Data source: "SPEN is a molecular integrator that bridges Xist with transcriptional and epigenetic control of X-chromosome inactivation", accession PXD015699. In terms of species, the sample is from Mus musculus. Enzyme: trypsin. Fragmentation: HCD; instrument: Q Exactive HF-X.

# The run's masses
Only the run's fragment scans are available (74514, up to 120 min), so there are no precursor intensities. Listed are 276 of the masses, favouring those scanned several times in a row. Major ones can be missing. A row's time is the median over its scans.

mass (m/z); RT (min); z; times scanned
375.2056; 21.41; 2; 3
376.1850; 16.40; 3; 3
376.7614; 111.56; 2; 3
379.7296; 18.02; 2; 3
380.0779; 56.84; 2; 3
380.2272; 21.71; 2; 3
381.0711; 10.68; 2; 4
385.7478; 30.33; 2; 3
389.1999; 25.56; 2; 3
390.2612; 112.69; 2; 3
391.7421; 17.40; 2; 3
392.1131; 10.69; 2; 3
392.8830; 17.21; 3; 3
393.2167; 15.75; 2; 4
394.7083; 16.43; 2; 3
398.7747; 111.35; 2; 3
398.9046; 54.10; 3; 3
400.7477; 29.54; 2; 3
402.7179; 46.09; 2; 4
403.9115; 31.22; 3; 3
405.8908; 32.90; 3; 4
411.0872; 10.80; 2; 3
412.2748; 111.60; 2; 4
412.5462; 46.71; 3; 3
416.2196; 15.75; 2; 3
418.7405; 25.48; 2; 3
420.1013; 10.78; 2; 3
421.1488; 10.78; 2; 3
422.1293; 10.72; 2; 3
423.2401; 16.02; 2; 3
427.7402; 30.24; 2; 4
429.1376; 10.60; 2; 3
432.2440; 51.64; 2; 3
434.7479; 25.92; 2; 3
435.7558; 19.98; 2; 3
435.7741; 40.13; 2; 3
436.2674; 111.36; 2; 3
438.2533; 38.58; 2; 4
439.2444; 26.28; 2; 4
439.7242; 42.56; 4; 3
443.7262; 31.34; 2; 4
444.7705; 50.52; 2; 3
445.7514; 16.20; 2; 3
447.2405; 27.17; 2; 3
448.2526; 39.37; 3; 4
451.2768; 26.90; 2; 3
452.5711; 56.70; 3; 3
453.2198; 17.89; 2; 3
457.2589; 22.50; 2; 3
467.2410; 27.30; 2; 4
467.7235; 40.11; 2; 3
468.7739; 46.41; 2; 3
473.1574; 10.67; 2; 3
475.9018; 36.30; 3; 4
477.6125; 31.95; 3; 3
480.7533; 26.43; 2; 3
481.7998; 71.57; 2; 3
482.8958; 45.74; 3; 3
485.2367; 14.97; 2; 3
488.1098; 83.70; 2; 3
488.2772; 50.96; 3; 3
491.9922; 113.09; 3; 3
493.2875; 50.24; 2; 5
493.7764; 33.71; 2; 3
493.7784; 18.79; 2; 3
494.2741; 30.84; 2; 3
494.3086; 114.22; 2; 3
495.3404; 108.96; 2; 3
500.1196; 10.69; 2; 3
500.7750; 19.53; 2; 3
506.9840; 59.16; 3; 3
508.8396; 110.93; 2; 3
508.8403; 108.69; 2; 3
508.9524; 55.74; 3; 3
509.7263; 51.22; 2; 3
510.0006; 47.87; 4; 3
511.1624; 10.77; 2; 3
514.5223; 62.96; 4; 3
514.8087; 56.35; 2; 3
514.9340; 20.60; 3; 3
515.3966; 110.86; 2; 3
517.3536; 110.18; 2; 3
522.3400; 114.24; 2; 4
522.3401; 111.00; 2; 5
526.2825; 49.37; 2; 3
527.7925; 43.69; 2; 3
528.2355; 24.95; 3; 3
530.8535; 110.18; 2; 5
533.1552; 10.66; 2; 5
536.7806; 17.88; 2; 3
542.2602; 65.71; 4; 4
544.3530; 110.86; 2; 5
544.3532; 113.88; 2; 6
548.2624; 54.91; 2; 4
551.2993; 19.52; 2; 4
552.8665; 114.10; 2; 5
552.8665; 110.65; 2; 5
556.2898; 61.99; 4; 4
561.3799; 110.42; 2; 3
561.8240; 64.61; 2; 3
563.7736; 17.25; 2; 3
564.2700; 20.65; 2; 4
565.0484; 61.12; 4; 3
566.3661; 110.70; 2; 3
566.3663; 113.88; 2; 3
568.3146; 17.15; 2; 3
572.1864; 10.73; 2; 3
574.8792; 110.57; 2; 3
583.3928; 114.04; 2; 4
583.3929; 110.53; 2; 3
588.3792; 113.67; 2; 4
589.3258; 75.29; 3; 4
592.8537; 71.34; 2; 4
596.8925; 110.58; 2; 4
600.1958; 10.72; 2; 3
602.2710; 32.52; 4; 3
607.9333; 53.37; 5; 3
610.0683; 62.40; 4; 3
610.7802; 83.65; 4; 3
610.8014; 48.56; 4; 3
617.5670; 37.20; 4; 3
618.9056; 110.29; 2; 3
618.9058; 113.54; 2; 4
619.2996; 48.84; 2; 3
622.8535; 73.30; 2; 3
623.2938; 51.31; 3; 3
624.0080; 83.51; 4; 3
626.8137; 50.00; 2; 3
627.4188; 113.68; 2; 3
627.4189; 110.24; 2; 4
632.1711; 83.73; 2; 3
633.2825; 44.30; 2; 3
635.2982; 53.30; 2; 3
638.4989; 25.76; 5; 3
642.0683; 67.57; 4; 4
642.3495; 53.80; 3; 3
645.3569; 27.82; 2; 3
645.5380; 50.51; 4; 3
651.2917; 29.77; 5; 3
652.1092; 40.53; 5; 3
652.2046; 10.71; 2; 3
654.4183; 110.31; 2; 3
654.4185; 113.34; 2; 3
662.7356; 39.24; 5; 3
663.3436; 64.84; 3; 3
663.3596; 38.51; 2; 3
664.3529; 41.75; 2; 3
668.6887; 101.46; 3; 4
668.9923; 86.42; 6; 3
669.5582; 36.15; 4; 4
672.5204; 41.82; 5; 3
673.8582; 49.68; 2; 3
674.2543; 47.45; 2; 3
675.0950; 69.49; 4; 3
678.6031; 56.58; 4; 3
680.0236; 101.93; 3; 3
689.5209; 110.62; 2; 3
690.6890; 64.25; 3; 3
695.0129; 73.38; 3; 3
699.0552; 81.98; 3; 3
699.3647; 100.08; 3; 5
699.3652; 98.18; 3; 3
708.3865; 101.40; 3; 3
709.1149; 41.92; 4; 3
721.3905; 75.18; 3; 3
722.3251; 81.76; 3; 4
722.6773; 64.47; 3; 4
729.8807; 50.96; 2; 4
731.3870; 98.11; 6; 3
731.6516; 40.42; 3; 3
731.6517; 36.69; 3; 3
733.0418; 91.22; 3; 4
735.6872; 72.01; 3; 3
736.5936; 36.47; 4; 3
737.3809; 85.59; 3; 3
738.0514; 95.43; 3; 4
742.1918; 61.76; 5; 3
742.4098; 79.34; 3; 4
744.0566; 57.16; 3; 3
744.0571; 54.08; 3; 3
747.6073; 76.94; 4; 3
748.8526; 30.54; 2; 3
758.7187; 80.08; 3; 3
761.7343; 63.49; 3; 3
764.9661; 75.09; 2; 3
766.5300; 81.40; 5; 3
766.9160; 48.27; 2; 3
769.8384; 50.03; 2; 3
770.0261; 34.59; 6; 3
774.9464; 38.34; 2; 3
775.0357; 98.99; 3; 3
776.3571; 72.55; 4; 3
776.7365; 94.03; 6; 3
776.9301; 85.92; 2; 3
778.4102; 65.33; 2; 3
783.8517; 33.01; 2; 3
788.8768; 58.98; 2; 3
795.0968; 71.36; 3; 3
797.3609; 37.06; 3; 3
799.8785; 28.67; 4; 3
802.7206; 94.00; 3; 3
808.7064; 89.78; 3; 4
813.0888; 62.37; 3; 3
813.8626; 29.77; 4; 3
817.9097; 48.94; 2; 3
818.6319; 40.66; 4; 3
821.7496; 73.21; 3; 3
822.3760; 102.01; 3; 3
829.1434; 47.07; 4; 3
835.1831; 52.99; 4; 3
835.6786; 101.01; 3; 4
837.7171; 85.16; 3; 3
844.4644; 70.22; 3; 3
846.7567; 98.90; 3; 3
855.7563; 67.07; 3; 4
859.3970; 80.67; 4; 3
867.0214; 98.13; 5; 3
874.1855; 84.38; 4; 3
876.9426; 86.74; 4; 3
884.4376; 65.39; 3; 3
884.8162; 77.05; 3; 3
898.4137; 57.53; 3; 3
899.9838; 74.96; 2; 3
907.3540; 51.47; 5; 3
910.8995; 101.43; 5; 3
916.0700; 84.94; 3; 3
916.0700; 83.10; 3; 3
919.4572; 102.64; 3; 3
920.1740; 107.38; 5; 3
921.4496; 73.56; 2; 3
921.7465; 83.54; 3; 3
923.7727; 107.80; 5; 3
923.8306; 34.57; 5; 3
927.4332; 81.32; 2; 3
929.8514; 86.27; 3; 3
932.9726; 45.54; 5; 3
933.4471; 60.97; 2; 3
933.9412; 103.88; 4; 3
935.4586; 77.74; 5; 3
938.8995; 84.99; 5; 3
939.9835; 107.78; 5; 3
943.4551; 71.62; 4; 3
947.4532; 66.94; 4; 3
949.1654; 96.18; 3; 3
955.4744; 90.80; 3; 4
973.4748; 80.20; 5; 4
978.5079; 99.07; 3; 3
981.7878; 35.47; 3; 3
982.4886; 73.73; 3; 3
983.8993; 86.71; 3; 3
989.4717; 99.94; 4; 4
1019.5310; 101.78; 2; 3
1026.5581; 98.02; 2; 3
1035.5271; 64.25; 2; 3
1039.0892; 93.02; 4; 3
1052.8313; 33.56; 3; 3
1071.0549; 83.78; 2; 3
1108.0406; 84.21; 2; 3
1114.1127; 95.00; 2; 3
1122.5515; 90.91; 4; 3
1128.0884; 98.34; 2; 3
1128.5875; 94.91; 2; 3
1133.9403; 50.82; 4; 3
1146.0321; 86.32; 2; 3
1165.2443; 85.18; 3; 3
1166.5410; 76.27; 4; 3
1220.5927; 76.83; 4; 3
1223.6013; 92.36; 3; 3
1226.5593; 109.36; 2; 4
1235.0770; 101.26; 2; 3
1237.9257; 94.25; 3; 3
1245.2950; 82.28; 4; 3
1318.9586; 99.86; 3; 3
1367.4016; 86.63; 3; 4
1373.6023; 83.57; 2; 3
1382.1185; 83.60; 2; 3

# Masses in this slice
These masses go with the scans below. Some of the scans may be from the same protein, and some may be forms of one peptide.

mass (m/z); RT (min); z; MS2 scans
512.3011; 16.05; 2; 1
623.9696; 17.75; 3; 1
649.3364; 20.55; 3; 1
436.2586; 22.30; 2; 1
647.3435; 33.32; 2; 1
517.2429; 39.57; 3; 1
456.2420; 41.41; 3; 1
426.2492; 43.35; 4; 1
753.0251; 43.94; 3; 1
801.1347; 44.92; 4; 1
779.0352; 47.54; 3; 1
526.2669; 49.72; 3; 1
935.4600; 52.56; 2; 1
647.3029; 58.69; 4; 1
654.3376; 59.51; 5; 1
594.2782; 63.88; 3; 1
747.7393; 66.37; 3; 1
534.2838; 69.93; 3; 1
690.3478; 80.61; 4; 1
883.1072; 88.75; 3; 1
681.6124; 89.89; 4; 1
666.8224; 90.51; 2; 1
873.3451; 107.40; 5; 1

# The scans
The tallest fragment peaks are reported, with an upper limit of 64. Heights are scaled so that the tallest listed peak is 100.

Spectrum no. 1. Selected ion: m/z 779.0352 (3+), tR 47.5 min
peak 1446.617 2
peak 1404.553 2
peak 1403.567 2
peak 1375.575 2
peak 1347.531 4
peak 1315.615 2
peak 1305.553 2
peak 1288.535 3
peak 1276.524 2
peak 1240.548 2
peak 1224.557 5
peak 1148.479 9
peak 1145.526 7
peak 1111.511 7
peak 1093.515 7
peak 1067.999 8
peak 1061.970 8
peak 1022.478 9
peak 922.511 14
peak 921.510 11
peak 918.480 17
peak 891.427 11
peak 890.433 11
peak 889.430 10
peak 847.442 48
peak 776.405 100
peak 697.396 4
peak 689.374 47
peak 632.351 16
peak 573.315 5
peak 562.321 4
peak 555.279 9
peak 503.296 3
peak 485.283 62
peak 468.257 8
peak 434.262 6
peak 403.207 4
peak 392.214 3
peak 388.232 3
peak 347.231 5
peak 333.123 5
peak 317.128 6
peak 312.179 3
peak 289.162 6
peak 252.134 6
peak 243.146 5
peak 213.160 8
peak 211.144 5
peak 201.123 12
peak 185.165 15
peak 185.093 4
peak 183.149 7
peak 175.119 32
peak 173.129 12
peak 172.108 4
Explained peaks: 173.13 a2, 175.12 y1, 201.12 b2, 392.21 b7++, 434.26 y3, 555.28 b9++, 889.43 y15++, 1022.48 y9-H2O, 1068.00 y18++, 1111.51 y19++
Likeliest peptide: ISEVEPKYYADGEDAYAMKR
Confidence: very likely
Source protein: N-alpha-acetyltransferase 10 (Naa10, Q9QY36)

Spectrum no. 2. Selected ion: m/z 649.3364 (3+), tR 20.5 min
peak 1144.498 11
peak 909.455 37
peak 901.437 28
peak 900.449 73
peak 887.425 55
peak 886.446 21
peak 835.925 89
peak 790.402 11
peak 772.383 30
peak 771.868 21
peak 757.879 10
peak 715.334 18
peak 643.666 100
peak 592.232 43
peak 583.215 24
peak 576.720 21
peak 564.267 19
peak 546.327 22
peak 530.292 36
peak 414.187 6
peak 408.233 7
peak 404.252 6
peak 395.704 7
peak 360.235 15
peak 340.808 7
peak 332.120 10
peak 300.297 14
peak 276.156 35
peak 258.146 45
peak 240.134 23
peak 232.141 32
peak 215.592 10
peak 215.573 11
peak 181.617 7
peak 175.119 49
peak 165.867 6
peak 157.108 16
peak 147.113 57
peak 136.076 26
Explained peaks: 147.11 y1, 258.15 y2-H2O, 276.16 y2, 404.25 y3, 530.29 y8++, 643.67 precursor-NH3+++, 715.33 b13++, 771.87 b14++, 772.38 b8, 835.93 b15++, 886.45 y16-H2O++, 887.43 b9, 900.45 b16++
Likeliest peptide: RPGSVSSTDQERELKEK
Confidence: very likely
Source protein: Probable E3 ubiquitin-protein ligase IRF2BPL (Irf2bpl, Q8K3X4)

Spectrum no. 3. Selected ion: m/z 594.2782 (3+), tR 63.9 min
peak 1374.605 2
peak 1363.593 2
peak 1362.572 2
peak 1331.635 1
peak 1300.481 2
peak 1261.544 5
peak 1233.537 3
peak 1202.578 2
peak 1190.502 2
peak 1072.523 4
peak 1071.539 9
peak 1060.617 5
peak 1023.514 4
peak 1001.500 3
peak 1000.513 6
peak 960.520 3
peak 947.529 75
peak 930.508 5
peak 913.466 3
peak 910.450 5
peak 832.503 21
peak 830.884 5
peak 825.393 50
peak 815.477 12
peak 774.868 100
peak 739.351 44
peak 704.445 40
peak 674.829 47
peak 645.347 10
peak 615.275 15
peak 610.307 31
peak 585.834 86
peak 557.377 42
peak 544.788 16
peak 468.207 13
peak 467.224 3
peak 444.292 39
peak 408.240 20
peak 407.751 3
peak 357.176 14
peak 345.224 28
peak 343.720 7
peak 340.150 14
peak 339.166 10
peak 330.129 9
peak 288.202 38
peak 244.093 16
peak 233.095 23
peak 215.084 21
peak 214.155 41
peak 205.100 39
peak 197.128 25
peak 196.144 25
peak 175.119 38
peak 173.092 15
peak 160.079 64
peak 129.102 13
Explained peaks: 173.09 internal-TA, 175.12 y1, 205.10 a2, 215.08 b2-H2O, 233.10 b2, 288.20 y2, 330.13 internal-AEE, 343.72 y5++, 408.24 y6++, 544.79 y9++, 610.31 y10++, 674.83 y11++, 739.35 y12++, 774.87 y13++, 815.48 y6, 825.39 y14++, 913.47 y7-NH3, 930.51 y7, 1000.51 y8-NH3, 1071.54 y9-NH3, 1202.58 y10-NH3, 1331.64 y11-NH3
Likeliest peptide: MTAEEMASDELRELR
Confidence: near certain
Source protein: Transcription elongation factor A protein 3 (Tcea3, P23881)
Probable second peptide in the scan: QIDQFLVVAR (2+), giving 345.22 y3, 357.18 b3, 444.29 y4, 557.38 y5, 704.45 y6, 832.50 y7, 947.53 y8, 1060.62 y9

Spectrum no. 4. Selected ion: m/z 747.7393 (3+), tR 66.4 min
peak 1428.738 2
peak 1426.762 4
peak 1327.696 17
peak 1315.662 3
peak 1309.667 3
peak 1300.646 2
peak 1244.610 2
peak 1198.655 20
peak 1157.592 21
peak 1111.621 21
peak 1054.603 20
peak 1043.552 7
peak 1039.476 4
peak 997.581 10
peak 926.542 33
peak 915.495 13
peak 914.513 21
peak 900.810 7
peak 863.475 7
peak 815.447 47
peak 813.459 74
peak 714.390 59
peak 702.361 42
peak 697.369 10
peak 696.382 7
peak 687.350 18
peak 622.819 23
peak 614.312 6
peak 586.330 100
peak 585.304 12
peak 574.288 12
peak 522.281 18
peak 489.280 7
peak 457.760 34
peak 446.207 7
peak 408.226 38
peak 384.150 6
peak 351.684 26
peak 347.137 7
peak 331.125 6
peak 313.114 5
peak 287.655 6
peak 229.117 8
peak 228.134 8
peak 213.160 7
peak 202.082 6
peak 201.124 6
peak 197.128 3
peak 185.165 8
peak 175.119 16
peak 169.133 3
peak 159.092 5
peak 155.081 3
Explained peaks: none
Likeliest peptide: unknown

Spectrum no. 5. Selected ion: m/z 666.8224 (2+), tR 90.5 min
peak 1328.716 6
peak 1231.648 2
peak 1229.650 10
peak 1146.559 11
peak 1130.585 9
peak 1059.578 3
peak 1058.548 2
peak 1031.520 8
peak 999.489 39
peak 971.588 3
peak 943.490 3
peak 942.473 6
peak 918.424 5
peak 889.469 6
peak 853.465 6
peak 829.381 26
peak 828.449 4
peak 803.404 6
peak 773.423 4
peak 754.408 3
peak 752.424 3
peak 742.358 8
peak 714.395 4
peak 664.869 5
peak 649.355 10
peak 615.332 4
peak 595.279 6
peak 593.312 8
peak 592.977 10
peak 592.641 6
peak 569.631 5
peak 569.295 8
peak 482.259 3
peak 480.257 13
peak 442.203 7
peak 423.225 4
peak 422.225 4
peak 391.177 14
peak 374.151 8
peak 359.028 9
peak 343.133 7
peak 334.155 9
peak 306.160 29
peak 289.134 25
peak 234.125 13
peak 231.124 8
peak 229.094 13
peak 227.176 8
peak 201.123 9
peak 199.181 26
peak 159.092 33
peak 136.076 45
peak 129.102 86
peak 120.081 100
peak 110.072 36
Explained peaks: 120.08 imm F, 159.09 imm W, 306.16 a2, 334.16 b2, 391.18 b3, 480.26 y4, 595.28 y5, 742.36 y6, 829.38 y7, 942.47 y8, 999.49 y9, 1146.56 y10
Likeliest peptide: WFGISFDTFGR
Confidence: near certain
Source protein: Methionine--tRNA ligase, cytoplasmic (Mars1, Q68FL6)

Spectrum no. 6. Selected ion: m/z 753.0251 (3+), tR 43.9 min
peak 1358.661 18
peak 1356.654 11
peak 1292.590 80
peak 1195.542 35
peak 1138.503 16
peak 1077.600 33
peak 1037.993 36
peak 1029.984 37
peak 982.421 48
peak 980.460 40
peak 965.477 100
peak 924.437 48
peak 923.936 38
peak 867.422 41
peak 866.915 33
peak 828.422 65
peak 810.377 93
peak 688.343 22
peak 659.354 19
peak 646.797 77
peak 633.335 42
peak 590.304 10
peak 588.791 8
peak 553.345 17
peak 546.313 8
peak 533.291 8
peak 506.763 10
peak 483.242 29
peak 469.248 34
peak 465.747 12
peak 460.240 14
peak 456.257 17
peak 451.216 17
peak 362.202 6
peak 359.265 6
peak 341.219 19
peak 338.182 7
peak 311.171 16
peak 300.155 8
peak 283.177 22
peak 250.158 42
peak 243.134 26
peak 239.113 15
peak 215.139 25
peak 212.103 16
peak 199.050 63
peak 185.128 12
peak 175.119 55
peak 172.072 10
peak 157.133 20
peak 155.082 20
Explained peaks: 175.12 y1, 212.10 internal-PGG, 311.17 internal-PGGV, 456.26 internal-ARVE, 483.24 b9++, 588.79 b12++, 646.80 y11++, 828.42 b8, 965.48 b9, 982.42 y7, 1138.50 y9, 1195.54 y10, 1292.59 y11
Likeliest peptide: SARVETPSHPGGVSEEFWER
Confidence: very likely
Source protein: Pre-mRNA-splicing factor ATP-dependent RNA helicase PRP16 (Dhx38, Q80X98)

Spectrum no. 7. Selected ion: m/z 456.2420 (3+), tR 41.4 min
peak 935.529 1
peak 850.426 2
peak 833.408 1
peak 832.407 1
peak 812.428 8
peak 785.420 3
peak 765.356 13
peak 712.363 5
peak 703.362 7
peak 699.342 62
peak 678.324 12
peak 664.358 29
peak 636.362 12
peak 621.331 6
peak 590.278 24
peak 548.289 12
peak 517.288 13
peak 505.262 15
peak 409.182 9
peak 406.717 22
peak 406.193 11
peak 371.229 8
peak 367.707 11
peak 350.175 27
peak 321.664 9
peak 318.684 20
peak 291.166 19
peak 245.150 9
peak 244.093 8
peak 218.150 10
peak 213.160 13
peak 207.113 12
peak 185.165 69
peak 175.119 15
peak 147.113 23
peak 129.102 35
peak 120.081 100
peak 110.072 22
Explained peaks: 120.08 imm F, 129.10 y1-H2O, 147.11 y1, 218.15 y2, 517.29 b5, 590.28 y5, 636.36 a6, 664.36 b6, 703.36 y6, 833.41 y7-NH3, 850.43 y7
Likeliest peptide: GGRVFFINEEAK
Confidence: very likely
Source protein: Pleckstrin homology domain containing, family A member 5 (Plekha5, A0A0N4SWD7)

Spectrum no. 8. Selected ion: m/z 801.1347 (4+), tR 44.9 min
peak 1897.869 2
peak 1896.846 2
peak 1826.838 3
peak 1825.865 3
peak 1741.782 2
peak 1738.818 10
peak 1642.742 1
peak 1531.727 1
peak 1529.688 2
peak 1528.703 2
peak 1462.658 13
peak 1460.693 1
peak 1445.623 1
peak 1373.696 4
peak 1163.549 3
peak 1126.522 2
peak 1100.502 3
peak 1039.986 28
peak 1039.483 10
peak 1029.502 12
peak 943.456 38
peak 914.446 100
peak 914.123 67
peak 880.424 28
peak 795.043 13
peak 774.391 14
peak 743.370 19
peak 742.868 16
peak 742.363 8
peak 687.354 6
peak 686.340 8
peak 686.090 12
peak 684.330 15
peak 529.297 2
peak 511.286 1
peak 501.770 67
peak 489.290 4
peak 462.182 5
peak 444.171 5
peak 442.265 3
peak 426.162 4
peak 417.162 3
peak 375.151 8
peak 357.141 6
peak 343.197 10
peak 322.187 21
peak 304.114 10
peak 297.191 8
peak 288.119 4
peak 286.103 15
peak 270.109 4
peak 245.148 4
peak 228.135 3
Explained peaks: 228.14 internal-LGG, 245.15 y4++, 270.11 internal-SEA-H2O, 286.10 b3-H2O, 288.12 internal-SEA, 304.11 b3, 357.14 b4-H2O, 375.15 b4, 444.17 b5-H2O, 462.18 b5, 489.29 y4, 501.77 y9++, 684.33 y12++, 687.35 y6-H2O, 774.39 y7-H2O, 914.12 y26+++, 1100.50 b22++
Likeliest peptide: SSEASPLGGLRPHNASSADSYDPISTDASRR
Confidence: toss-up
Source protein: Zinc finger protein GLI2 (Gli2, Q0VGT2), if the peptide is right

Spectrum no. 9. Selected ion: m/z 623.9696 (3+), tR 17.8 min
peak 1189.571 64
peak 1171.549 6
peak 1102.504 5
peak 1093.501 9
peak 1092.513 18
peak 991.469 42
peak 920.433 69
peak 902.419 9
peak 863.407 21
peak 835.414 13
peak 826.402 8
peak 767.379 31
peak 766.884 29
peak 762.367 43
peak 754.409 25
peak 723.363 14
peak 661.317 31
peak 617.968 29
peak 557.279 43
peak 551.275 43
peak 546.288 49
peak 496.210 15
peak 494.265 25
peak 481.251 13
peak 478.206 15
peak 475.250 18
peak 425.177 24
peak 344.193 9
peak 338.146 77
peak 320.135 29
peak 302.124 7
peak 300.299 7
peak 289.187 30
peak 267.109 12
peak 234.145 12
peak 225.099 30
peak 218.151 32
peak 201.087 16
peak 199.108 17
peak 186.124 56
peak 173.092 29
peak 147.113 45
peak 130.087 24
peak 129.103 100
Explained peaks: 129.10 y1-H2O, 130.09 y1-NH3, 147.11 y1, 173.09 a2, 186.12 internal-GK, 199.11 internal-PT, 201.09 b2, 218.15 y2, 225.10 internal-HS, 267.11 internal-EH, 289.19 y3, 320.14 b3-H2O, 338.15 b3, 344.19 internal-SAGK, 425.18 b4, 475.25 y5, 478.21 b5-H2O, 496.21 b5, 546.29 y6, 557.28 y18+++, 617.97 precursor-H2O+++, 661.32 y7, 723.36 y16++, 762.37 y8, 766.88 y17++, 767.38 y17++ 13C, 826.40 y18-H2O++, 835.41 y18++, 863.41 y9, 902.42 y10-H2O, 920.43 y10, 991.47 y11, 1092.51 y12, 1171.55 y13-H2O, 1189.57 y13
Likeliest peptide: AEHSAGKPTAGTTDAGEAAK
Confidence: near certain
Source protein: MAP7 domain-containing protein 2 (Map7d2, A2AG50)

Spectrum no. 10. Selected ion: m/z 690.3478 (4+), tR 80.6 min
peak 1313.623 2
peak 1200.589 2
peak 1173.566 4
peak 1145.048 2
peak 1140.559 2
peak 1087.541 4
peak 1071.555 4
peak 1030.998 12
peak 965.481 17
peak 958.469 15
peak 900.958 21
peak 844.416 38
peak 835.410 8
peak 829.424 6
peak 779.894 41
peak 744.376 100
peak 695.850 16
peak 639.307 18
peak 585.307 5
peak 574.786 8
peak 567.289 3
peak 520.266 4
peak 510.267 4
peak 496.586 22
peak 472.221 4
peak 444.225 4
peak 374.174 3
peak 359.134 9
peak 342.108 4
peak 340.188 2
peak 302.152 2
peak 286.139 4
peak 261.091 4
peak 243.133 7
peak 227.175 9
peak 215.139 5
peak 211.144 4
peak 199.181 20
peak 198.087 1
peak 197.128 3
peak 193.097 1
Explained peaks: 199.18 a2, 211.14 internal-PL, 215.14 internal-EL-CO, 227.18 b2, 243.13 internal-EL, 261.09 internal-ME, 286.14 internal-GDI, 340.19 internal-PLE, 359.13 internal-WGD, 374.17 internal-IME, 472.22 internal-LWGD, 496.59 y12+++, 510.27 y8++, 520.27 y13+++, 567.29 b5-H2O, 574.79 y9++, 585.31 b5, 639.31 y10++, 695.85 y11++, 744.38 y12++, 779.89 y13++, 829.42 b7, 835.41 y14-H2O++, 844.42 y14++, 900.96 y15++, 958.47 b8, 965.48 y16++, 1031.00 y17++, 1071.56 b9, 1087.54 y18++, 1145.05 y19++, 1173.57 y20++, 1200.59 b10
Likeliest peptide: LLWGDIMELEAPLEESESQRKER
Confidence: near certain
Source protein: ATP-dependent RNA helicase DDX50 (Ddx50, Q99MJ9)

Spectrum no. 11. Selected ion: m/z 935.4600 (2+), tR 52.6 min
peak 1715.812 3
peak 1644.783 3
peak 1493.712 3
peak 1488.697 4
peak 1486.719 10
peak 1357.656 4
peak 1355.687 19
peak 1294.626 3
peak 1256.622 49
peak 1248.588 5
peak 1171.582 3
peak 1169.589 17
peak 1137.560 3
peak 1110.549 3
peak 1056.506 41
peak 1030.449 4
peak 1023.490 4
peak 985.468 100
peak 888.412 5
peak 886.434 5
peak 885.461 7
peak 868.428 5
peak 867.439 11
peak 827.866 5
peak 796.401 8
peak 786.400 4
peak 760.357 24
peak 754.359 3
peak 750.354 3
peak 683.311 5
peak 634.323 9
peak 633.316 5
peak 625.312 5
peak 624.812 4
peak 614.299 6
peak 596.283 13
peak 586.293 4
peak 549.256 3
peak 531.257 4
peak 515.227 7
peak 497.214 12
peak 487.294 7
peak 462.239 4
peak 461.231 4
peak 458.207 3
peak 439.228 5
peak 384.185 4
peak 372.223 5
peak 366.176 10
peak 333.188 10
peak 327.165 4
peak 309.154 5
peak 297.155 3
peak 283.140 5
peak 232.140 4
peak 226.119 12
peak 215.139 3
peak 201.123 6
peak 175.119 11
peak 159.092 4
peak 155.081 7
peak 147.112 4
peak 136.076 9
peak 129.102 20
Explained peaks: 155.08 b2, 175.12 y1, 201.12 internal-SL, 226.12 b3, 232.14 y2, 283.14 b4, 297.16 internal-APQ, 327.17 internal-PAGT, 333.19 y3, 366.18 b5-H2O, 384.19 b5, 458.21 internal-PAGTM, 497.21 b6-H2O, 515.23 b6, 596.28 b7-H2O, 614.30 b7, 683.31 b8-H2O, 760.36 y7, 796.40 b9-H2O, 867.44 b10-H2O, 885.46 b10, 888.41 y8, 985.47 y9, 1056.51 y10, 1110.55 b12, 1169.59 y11, 1256.62 y12, 1294.63 b14, 1355.69 y13, 1486.72 y14, 1644.78 y16, 1715.81 y17
Likeliest peptide: GPAGTMVSLAPQPSQDTGR
Confidence: near certain
Source protein: Zinc finger protein GLI2 (Gli2, Q0VGT2)

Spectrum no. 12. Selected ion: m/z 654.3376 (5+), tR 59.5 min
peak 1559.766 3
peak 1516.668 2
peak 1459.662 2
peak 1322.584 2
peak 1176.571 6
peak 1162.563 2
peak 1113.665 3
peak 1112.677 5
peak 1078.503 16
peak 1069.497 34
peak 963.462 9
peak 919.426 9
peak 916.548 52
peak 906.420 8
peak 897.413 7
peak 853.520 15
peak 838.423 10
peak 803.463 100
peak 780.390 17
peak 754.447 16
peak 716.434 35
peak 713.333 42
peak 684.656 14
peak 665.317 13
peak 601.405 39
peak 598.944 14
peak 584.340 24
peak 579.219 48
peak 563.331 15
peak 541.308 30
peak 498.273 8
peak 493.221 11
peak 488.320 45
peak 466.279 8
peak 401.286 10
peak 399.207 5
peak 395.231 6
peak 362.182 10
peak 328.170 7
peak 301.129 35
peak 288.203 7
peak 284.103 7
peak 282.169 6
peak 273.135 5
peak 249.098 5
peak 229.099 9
Explained peaks: 273.14 a2, 288.20 y2, 301.13 b2, 401.29 y3, 488.32 y4, 579.22 b4, 601.41 y5, 716.43 y6, 803.46 y7, 897.41 b16-H2O++, 906.42 b16++, 916.55 y8, 1069.50 b20-H2O++, 1078.50 b20++, 1112.68 y10, 1176.57 b22++, 1322.58 b11, 1459.66 b12, 1516.67 b13
Likeliest peptide: YHYDPHSVHSVHGPPTLSGSPVISDISLIR
Confidence: very likely
Source protein: Zinc finger protein GLI2 (Gli2, Q0VGT2)

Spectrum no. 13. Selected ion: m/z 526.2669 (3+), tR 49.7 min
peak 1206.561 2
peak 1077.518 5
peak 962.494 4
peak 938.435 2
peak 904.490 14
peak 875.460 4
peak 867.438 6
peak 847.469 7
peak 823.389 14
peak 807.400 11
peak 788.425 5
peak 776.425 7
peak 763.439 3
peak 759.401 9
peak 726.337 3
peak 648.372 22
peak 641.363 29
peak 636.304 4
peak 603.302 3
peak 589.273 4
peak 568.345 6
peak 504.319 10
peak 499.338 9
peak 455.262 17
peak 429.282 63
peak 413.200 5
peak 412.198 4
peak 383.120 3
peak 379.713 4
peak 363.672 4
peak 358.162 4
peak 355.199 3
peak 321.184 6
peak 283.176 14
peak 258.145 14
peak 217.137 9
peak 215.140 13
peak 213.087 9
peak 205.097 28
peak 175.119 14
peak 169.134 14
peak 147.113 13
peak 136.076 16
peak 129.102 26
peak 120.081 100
Explained peaks: 120.08 imm F, 129.10 y1-H2O, 147.11 y1, 213.09 internal-PD, 258.15 b3, 283.18 internal-PGK, 321.18 y6++, 358.16 internal-LED, 429.28 y4, 641.36 y6, 788.43 y7, 875.46 y8, 962.49 y9, 1077.52 y10, 1206.56 y11
Likeliest peptide: SGLLEDSSFPDPGKK
Confidence: near certain
Source protein: Zinc finger protein GLI2 (Gli2, Q0VGT2)

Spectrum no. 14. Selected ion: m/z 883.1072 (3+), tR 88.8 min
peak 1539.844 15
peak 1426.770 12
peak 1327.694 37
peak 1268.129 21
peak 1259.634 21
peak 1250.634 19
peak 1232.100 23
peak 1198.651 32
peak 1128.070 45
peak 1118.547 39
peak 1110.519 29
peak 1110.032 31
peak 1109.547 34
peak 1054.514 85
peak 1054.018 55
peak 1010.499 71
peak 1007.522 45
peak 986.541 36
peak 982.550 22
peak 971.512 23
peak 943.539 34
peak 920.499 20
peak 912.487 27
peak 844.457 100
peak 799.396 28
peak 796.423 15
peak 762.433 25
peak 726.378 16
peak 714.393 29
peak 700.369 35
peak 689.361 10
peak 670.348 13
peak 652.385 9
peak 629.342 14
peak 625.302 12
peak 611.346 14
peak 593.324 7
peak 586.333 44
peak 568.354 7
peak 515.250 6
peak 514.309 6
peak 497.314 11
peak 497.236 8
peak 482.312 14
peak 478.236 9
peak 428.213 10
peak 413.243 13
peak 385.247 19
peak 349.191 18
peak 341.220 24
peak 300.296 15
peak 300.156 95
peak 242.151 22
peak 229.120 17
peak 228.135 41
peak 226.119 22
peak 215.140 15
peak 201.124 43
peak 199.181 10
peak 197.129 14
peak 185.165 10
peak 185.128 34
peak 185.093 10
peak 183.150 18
Explained peaks: 185.13 b2, 201.12 y2-NH3, 300.16 b3, 349.19 y3, 385.25 a4, 413.24 b4, 428.21 internal-ADLQ, 478.24 y4, 625.30 y5, 1007.52 y9, 1010.50 y18++, 1054.02 y19++, 1054.51 y19++ 13C, 1109.55 y20-NH3++, 1198.65 b11, 1232.10 y22++
Likeliest peptide: IADLQSPLFRGPDDDPATLFEMAK
Confidence: very likely
Source protein: Sacsin (Sacs, Q9JLC8)

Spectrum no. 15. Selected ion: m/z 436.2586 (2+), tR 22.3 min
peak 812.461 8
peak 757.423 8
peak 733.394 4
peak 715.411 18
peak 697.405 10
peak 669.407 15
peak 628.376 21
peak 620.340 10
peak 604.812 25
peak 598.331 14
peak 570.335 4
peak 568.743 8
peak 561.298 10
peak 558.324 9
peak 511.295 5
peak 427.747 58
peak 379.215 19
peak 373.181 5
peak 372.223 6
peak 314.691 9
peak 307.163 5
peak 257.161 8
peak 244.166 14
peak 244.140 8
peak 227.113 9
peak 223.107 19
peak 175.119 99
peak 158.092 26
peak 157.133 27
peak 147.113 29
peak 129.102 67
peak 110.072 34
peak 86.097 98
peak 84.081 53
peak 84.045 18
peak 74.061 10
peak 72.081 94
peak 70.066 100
Explained peaks: 70.07 imm P, 72.08 imm V, 86.10 imm L/I, 158.09 y1-NH3, 175.12 y1, 227.11 b2-NH3, 244.14 b2, 257.16 y2-NH3, 314.69 y6++, 427.75 precursor-NH3++, 511.30 b5, 570.34 a6, 598.33 b6, 628.38 y6, 669.41 a7, 697.41 b7, 715.41 y7
Likeliest peptide: RSPLGSVR
Confidence: near certain
Source protein: Pre-mRNA-splicing factor ATP-dependent RNA helicase PRP16 (Dhx38, Q80X98)

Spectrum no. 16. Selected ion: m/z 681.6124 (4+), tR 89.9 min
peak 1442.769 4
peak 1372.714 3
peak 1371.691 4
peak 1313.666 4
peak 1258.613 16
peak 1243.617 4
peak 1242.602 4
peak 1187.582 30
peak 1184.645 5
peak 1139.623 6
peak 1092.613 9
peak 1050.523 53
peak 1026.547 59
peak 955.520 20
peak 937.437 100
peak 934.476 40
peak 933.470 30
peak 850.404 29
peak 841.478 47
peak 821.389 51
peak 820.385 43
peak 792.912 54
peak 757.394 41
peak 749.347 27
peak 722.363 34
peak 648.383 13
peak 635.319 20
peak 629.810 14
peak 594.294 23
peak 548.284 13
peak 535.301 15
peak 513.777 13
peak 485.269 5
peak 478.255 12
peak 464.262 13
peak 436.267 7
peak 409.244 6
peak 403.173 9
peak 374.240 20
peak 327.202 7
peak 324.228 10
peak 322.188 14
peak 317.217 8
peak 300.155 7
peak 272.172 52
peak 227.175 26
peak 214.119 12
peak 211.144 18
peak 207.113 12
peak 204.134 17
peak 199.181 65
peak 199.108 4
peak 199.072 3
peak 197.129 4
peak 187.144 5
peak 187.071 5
Explained peaks: 187.07 internal-DA, 199.18 a2, 214.12 internal-AAA, 227.18 b2, 272.17 y2, 300.16 internal-DAL, 322.19 internal-LAH, 327.20 internal-ALAA, 478.26 b9++, 513.78 b10++, 548.28 y4, 594.29 y11++, 629.81 y12++, 635.32 y5, 757.39 y15++, 792.91 y16++, 850.40 y8, 933.47 y19-H2O++, 937.44 y9, 955.52 b9, 1026.55 b10, 1050.52 y10, 1139.62 b11, 1187.58 y11, 1258.61 y12, 1371.69 y13
Likeliest peptide: LIEEKGAVDALAAALAHISGASSFEPR
Confidence: near certain
Source protein: ATP-dependent RNA helicase DDX50 (Ddx50, Q99MJ9)

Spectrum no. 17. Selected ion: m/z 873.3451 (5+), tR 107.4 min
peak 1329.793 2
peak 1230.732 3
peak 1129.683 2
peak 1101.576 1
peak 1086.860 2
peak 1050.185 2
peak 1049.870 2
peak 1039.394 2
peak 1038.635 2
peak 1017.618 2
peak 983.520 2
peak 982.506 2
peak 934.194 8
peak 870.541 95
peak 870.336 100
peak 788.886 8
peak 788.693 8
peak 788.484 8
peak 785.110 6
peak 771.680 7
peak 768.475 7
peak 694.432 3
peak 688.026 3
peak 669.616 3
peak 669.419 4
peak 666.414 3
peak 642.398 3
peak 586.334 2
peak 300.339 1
Explained peaks: none
Likeliest peptide: no confident match

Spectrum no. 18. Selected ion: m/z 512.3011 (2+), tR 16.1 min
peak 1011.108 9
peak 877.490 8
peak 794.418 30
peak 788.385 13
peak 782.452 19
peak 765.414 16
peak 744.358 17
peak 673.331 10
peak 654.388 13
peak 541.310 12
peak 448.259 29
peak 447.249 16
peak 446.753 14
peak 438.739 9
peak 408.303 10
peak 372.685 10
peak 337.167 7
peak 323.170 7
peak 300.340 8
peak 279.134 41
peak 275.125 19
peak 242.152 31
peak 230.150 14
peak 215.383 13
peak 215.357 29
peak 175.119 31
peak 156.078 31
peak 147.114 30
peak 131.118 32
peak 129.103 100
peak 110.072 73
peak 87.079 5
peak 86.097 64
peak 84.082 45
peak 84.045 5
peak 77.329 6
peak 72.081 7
Explained peaks: 84.05 imm E-H2O, 84.08 imm K-NH3, 86.10 imm L/I, 110.07 imm H, 129.10 y1-H2O, 147.11 y1, 242.15 b2, 446.75 y7-H2O++, 447.25 y7-NH3++, 541.31 y4, 654.39 y5, 765.41 y6-NH3, 782.45 y6, 877.49 b7
Likeliest peptide: LQQLHKEK
Confidence: near certain
Source protein: Pleckstrin homology domain containing, family A member 5 (Plekha5, A0A0N4SWD7)

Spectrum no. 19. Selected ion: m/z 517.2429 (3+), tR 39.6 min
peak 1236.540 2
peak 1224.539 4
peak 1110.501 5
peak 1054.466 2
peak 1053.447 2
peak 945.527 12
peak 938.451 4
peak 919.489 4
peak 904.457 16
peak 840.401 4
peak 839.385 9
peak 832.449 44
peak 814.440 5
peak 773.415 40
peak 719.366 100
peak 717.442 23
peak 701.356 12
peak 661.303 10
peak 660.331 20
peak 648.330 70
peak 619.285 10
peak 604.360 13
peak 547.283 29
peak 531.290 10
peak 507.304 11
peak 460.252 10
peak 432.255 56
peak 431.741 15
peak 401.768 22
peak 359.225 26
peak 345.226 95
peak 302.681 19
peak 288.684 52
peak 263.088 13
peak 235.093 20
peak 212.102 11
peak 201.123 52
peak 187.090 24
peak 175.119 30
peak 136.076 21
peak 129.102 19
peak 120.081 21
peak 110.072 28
Explained peaks: 136.08 imm Y, 175.12 y1, 201.12 a2, 432.26 y3, 661.30 y11++, 839.39 y6, 938.45 y7, 1110.50 y9, 1224.54 y10
Likeliest peptide: DLPNGDVDEYEKR
Confidence: near certain
Source protein: ATP-dependent RNA helicase DDX50 (Ddx50, Q99MJ9)
Probable second peptide in the scan: HGKAPILIATDVASR (3+), giving 547.28 y5, 648.33 y6, 717.44 b7, 719.37 y7, 832.45 y8, 945.53 y9

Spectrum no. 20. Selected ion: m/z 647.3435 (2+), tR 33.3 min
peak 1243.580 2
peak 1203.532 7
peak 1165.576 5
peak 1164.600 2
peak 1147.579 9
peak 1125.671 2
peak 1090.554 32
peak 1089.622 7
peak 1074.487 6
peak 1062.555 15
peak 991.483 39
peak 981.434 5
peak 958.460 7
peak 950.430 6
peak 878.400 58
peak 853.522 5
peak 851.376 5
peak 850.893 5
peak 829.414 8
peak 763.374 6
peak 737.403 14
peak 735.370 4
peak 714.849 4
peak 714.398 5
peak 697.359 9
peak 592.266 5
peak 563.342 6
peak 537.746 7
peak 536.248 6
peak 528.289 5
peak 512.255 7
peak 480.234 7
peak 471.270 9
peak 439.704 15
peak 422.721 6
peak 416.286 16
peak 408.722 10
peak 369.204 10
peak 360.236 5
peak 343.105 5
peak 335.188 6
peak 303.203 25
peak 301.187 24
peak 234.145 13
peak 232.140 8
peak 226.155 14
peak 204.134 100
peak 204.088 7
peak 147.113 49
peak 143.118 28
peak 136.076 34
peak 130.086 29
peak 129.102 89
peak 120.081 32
Explained peaks: 129.10 y1-H2O, 130.09 y1-NH3, 136.08 imm Y, 147.11 y1, 204.13 y2, 303.20 y3, 416.29 y4, 439.70 b7++, 536.25 b4, 763.37 b6, 878.40 b7, 991.48 b8, 1062.56 a9, 1090.55 b9, 1147.58 b10
Likeliest peptide: SRYEQVDLVGK
Confidence: near certain
Source protein: ATP-dependent RNA helicase DDX50 (Ddx50, Q99MJ9)

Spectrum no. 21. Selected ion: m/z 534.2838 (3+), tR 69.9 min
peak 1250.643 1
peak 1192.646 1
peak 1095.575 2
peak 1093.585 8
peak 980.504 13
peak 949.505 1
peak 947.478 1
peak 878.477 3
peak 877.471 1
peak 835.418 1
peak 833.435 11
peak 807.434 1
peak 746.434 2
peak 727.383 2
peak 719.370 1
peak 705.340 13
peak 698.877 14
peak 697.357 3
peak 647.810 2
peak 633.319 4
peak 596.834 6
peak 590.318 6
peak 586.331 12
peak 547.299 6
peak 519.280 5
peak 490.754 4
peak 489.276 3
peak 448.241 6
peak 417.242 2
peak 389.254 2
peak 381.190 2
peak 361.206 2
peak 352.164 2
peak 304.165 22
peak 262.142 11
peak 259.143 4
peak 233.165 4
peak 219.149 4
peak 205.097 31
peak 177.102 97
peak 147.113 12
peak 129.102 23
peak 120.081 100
Explained peaks: 120.08 imm F, 129.10 y1-H2O, 147.11 y1, 177.10 a2, 205.10 b2, 262.14 y2, 304.17 internal-GFV, 352.16 internal-FGF, 361.21 y3, 389.25 internal-LFK, 448.24 y4, 490.75 y9++, 519.28 y5, 547.30 y10++, 590.32 y6, 596.83 y11++, 698.88 y13++, 705.34 y7, 833.44 y8, 980.50 y9, 1093.59 y10, 1192.65 y11
Likeliest peptide: GFGFVLFKDAASVDK
Confidence: near certain
Source protein: Heterogeneous nuclear ribonucleoprotein D-like (Hnrnpdl, Q9Z130)

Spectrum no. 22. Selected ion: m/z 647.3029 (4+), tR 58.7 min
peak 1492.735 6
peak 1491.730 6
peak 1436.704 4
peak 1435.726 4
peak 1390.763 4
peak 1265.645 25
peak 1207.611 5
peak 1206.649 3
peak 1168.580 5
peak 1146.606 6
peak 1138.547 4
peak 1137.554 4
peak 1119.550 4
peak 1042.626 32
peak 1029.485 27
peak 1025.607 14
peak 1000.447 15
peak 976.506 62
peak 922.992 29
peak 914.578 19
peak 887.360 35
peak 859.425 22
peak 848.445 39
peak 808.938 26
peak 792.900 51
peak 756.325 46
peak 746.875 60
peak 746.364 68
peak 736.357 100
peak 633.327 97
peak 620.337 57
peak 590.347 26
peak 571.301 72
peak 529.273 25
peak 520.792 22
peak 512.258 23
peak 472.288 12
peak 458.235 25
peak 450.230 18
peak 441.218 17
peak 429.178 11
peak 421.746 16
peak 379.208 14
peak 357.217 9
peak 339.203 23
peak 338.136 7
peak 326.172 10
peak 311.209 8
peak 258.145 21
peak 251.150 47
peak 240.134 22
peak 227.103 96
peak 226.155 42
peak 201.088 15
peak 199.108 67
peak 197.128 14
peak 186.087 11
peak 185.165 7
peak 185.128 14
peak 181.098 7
Explained peaks: 441.22 y3, 512.26 y4, 756.33 y6, 887.36 y7, 1000.45 y8, 1029.49 b9
Likeliest peptide: ESLREADLDHYSAVIMDEAHER
Confidence: very likely
Source protein: Pre-mRNA-splicing factor ATP-dependent RNA helicase PRP16 (Dhx38, Q80X98)

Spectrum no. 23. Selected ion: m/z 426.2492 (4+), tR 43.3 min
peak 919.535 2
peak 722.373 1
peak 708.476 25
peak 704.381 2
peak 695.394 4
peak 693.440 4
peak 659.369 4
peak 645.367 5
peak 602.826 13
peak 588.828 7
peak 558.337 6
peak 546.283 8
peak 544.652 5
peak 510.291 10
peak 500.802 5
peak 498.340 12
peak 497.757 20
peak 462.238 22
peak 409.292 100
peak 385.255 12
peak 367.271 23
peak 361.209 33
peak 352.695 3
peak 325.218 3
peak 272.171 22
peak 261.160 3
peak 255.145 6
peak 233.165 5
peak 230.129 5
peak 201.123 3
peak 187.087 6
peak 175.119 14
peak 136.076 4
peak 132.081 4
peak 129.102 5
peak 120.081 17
Explained peaks: 175.12 y1, 255.15 y2-NH3, 272.17 y2, 385.26 y3, 497.76 b9++, 498.34 y4, 546.28 b10++, 602.83 b11++, 659.37 b12++, 708.48 y6
Likeliest peptide: ASDPVRRPDPLILPR
Confidence: very likely
Source protein: Zinc finger protein GLI2 (Gli2, Q0VGT2)

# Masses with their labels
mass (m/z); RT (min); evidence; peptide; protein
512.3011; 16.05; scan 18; LQQLHKEK; Plekha5
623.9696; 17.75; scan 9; AEHSAGKPTAGTTDAGEAAK; Map7d2
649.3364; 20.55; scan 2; RPGSVSSTDQERELKEK; Irf2bpl
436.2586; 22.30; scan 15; RSPLGSVR; Dhx38
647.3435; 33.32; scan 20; SRYEQVDLVGK; Ddx50
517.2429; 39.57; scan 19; DLPNGDVDEYEKR; Ddx50
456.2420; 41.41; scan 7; GGRVFFINEEAK; Plekha5
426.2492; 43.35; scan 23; ASDPVRRPDPLILPR; Gli2
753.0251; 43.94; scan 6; SARVETPSHPGGVSEEFWER; Dhx38
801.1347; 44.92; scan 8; SSEASPLGGLRPHNASSADSYDPISTDASRR (uncertain); Gli2, if the peptide is right
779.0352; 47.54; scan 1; ISEVEPKYYADGEDAYAMKR; Naa10
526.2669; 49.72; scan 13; SGLLEDSSFPDPGKK; Gli2
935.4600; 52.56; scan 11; GPAGTMVSLAPQPSQDTGR; Gli2
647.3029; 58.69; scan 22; ESLREADLDHYSAVIMDEAHER; Dhx38
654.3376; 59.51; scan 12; YHYDPHSVHSVHGPPTLSGSPVISDISLIR; Gli2
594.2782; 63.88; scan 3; MTAEEMASDELRELR; Tcea3
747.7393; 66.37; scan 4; unknown; -
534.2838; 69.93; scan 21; GFGFVLFKDAASVDK; Hnrnpdl
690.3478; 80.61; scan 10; LLWGDIMELEAPLEESESQRKER; Ddx50
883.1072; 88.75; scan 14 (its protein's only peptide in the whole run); IADLQSPLFRGPDDDPATLFEMAK; Sacs (rests on one peptide)
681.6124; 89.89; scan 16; LIEEKGAVDALAAALAHISGASSFEPR; Ddx50
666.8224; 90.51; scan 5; WFGISFDTFGR; Mars1
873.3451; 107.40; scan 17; unknown; -

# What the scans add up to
- Scans 6, 15 and 22: 3 peptides of Pre-mRNA-splicing factor ATP-dependent RNA helicase PRP16 (Dhx38, Q80X98). These scans cover residues 112-131, 637-658 and 1194-1201 of its 1228 residues.
- Scans 7 and 18: 2 peptides of Pleckstrin homology domain containing, family A member 5 (Plekha5, A0A0N4SWD7). These scans cover residues 24-35 and 714-721 of its 1000 residues.
- Scans 10, 16, 19 and 20: 4 peptides of ATP-dependent RNA helicase DDX50 (Ddx50, Q99MJ9). These scans cover residues 5-27, 94-106, 340-350 and 549-575 of its 734 residues.
- Scans 11, 12, 13 and 23: 4 peptides of Zinc finger protein GLI2 (Gli2, Q0VGT2). These scans cover residues 17-31, 69-98, 955-969 and 1384-1402 of its 1544 residues. Scan 8 may belong here too.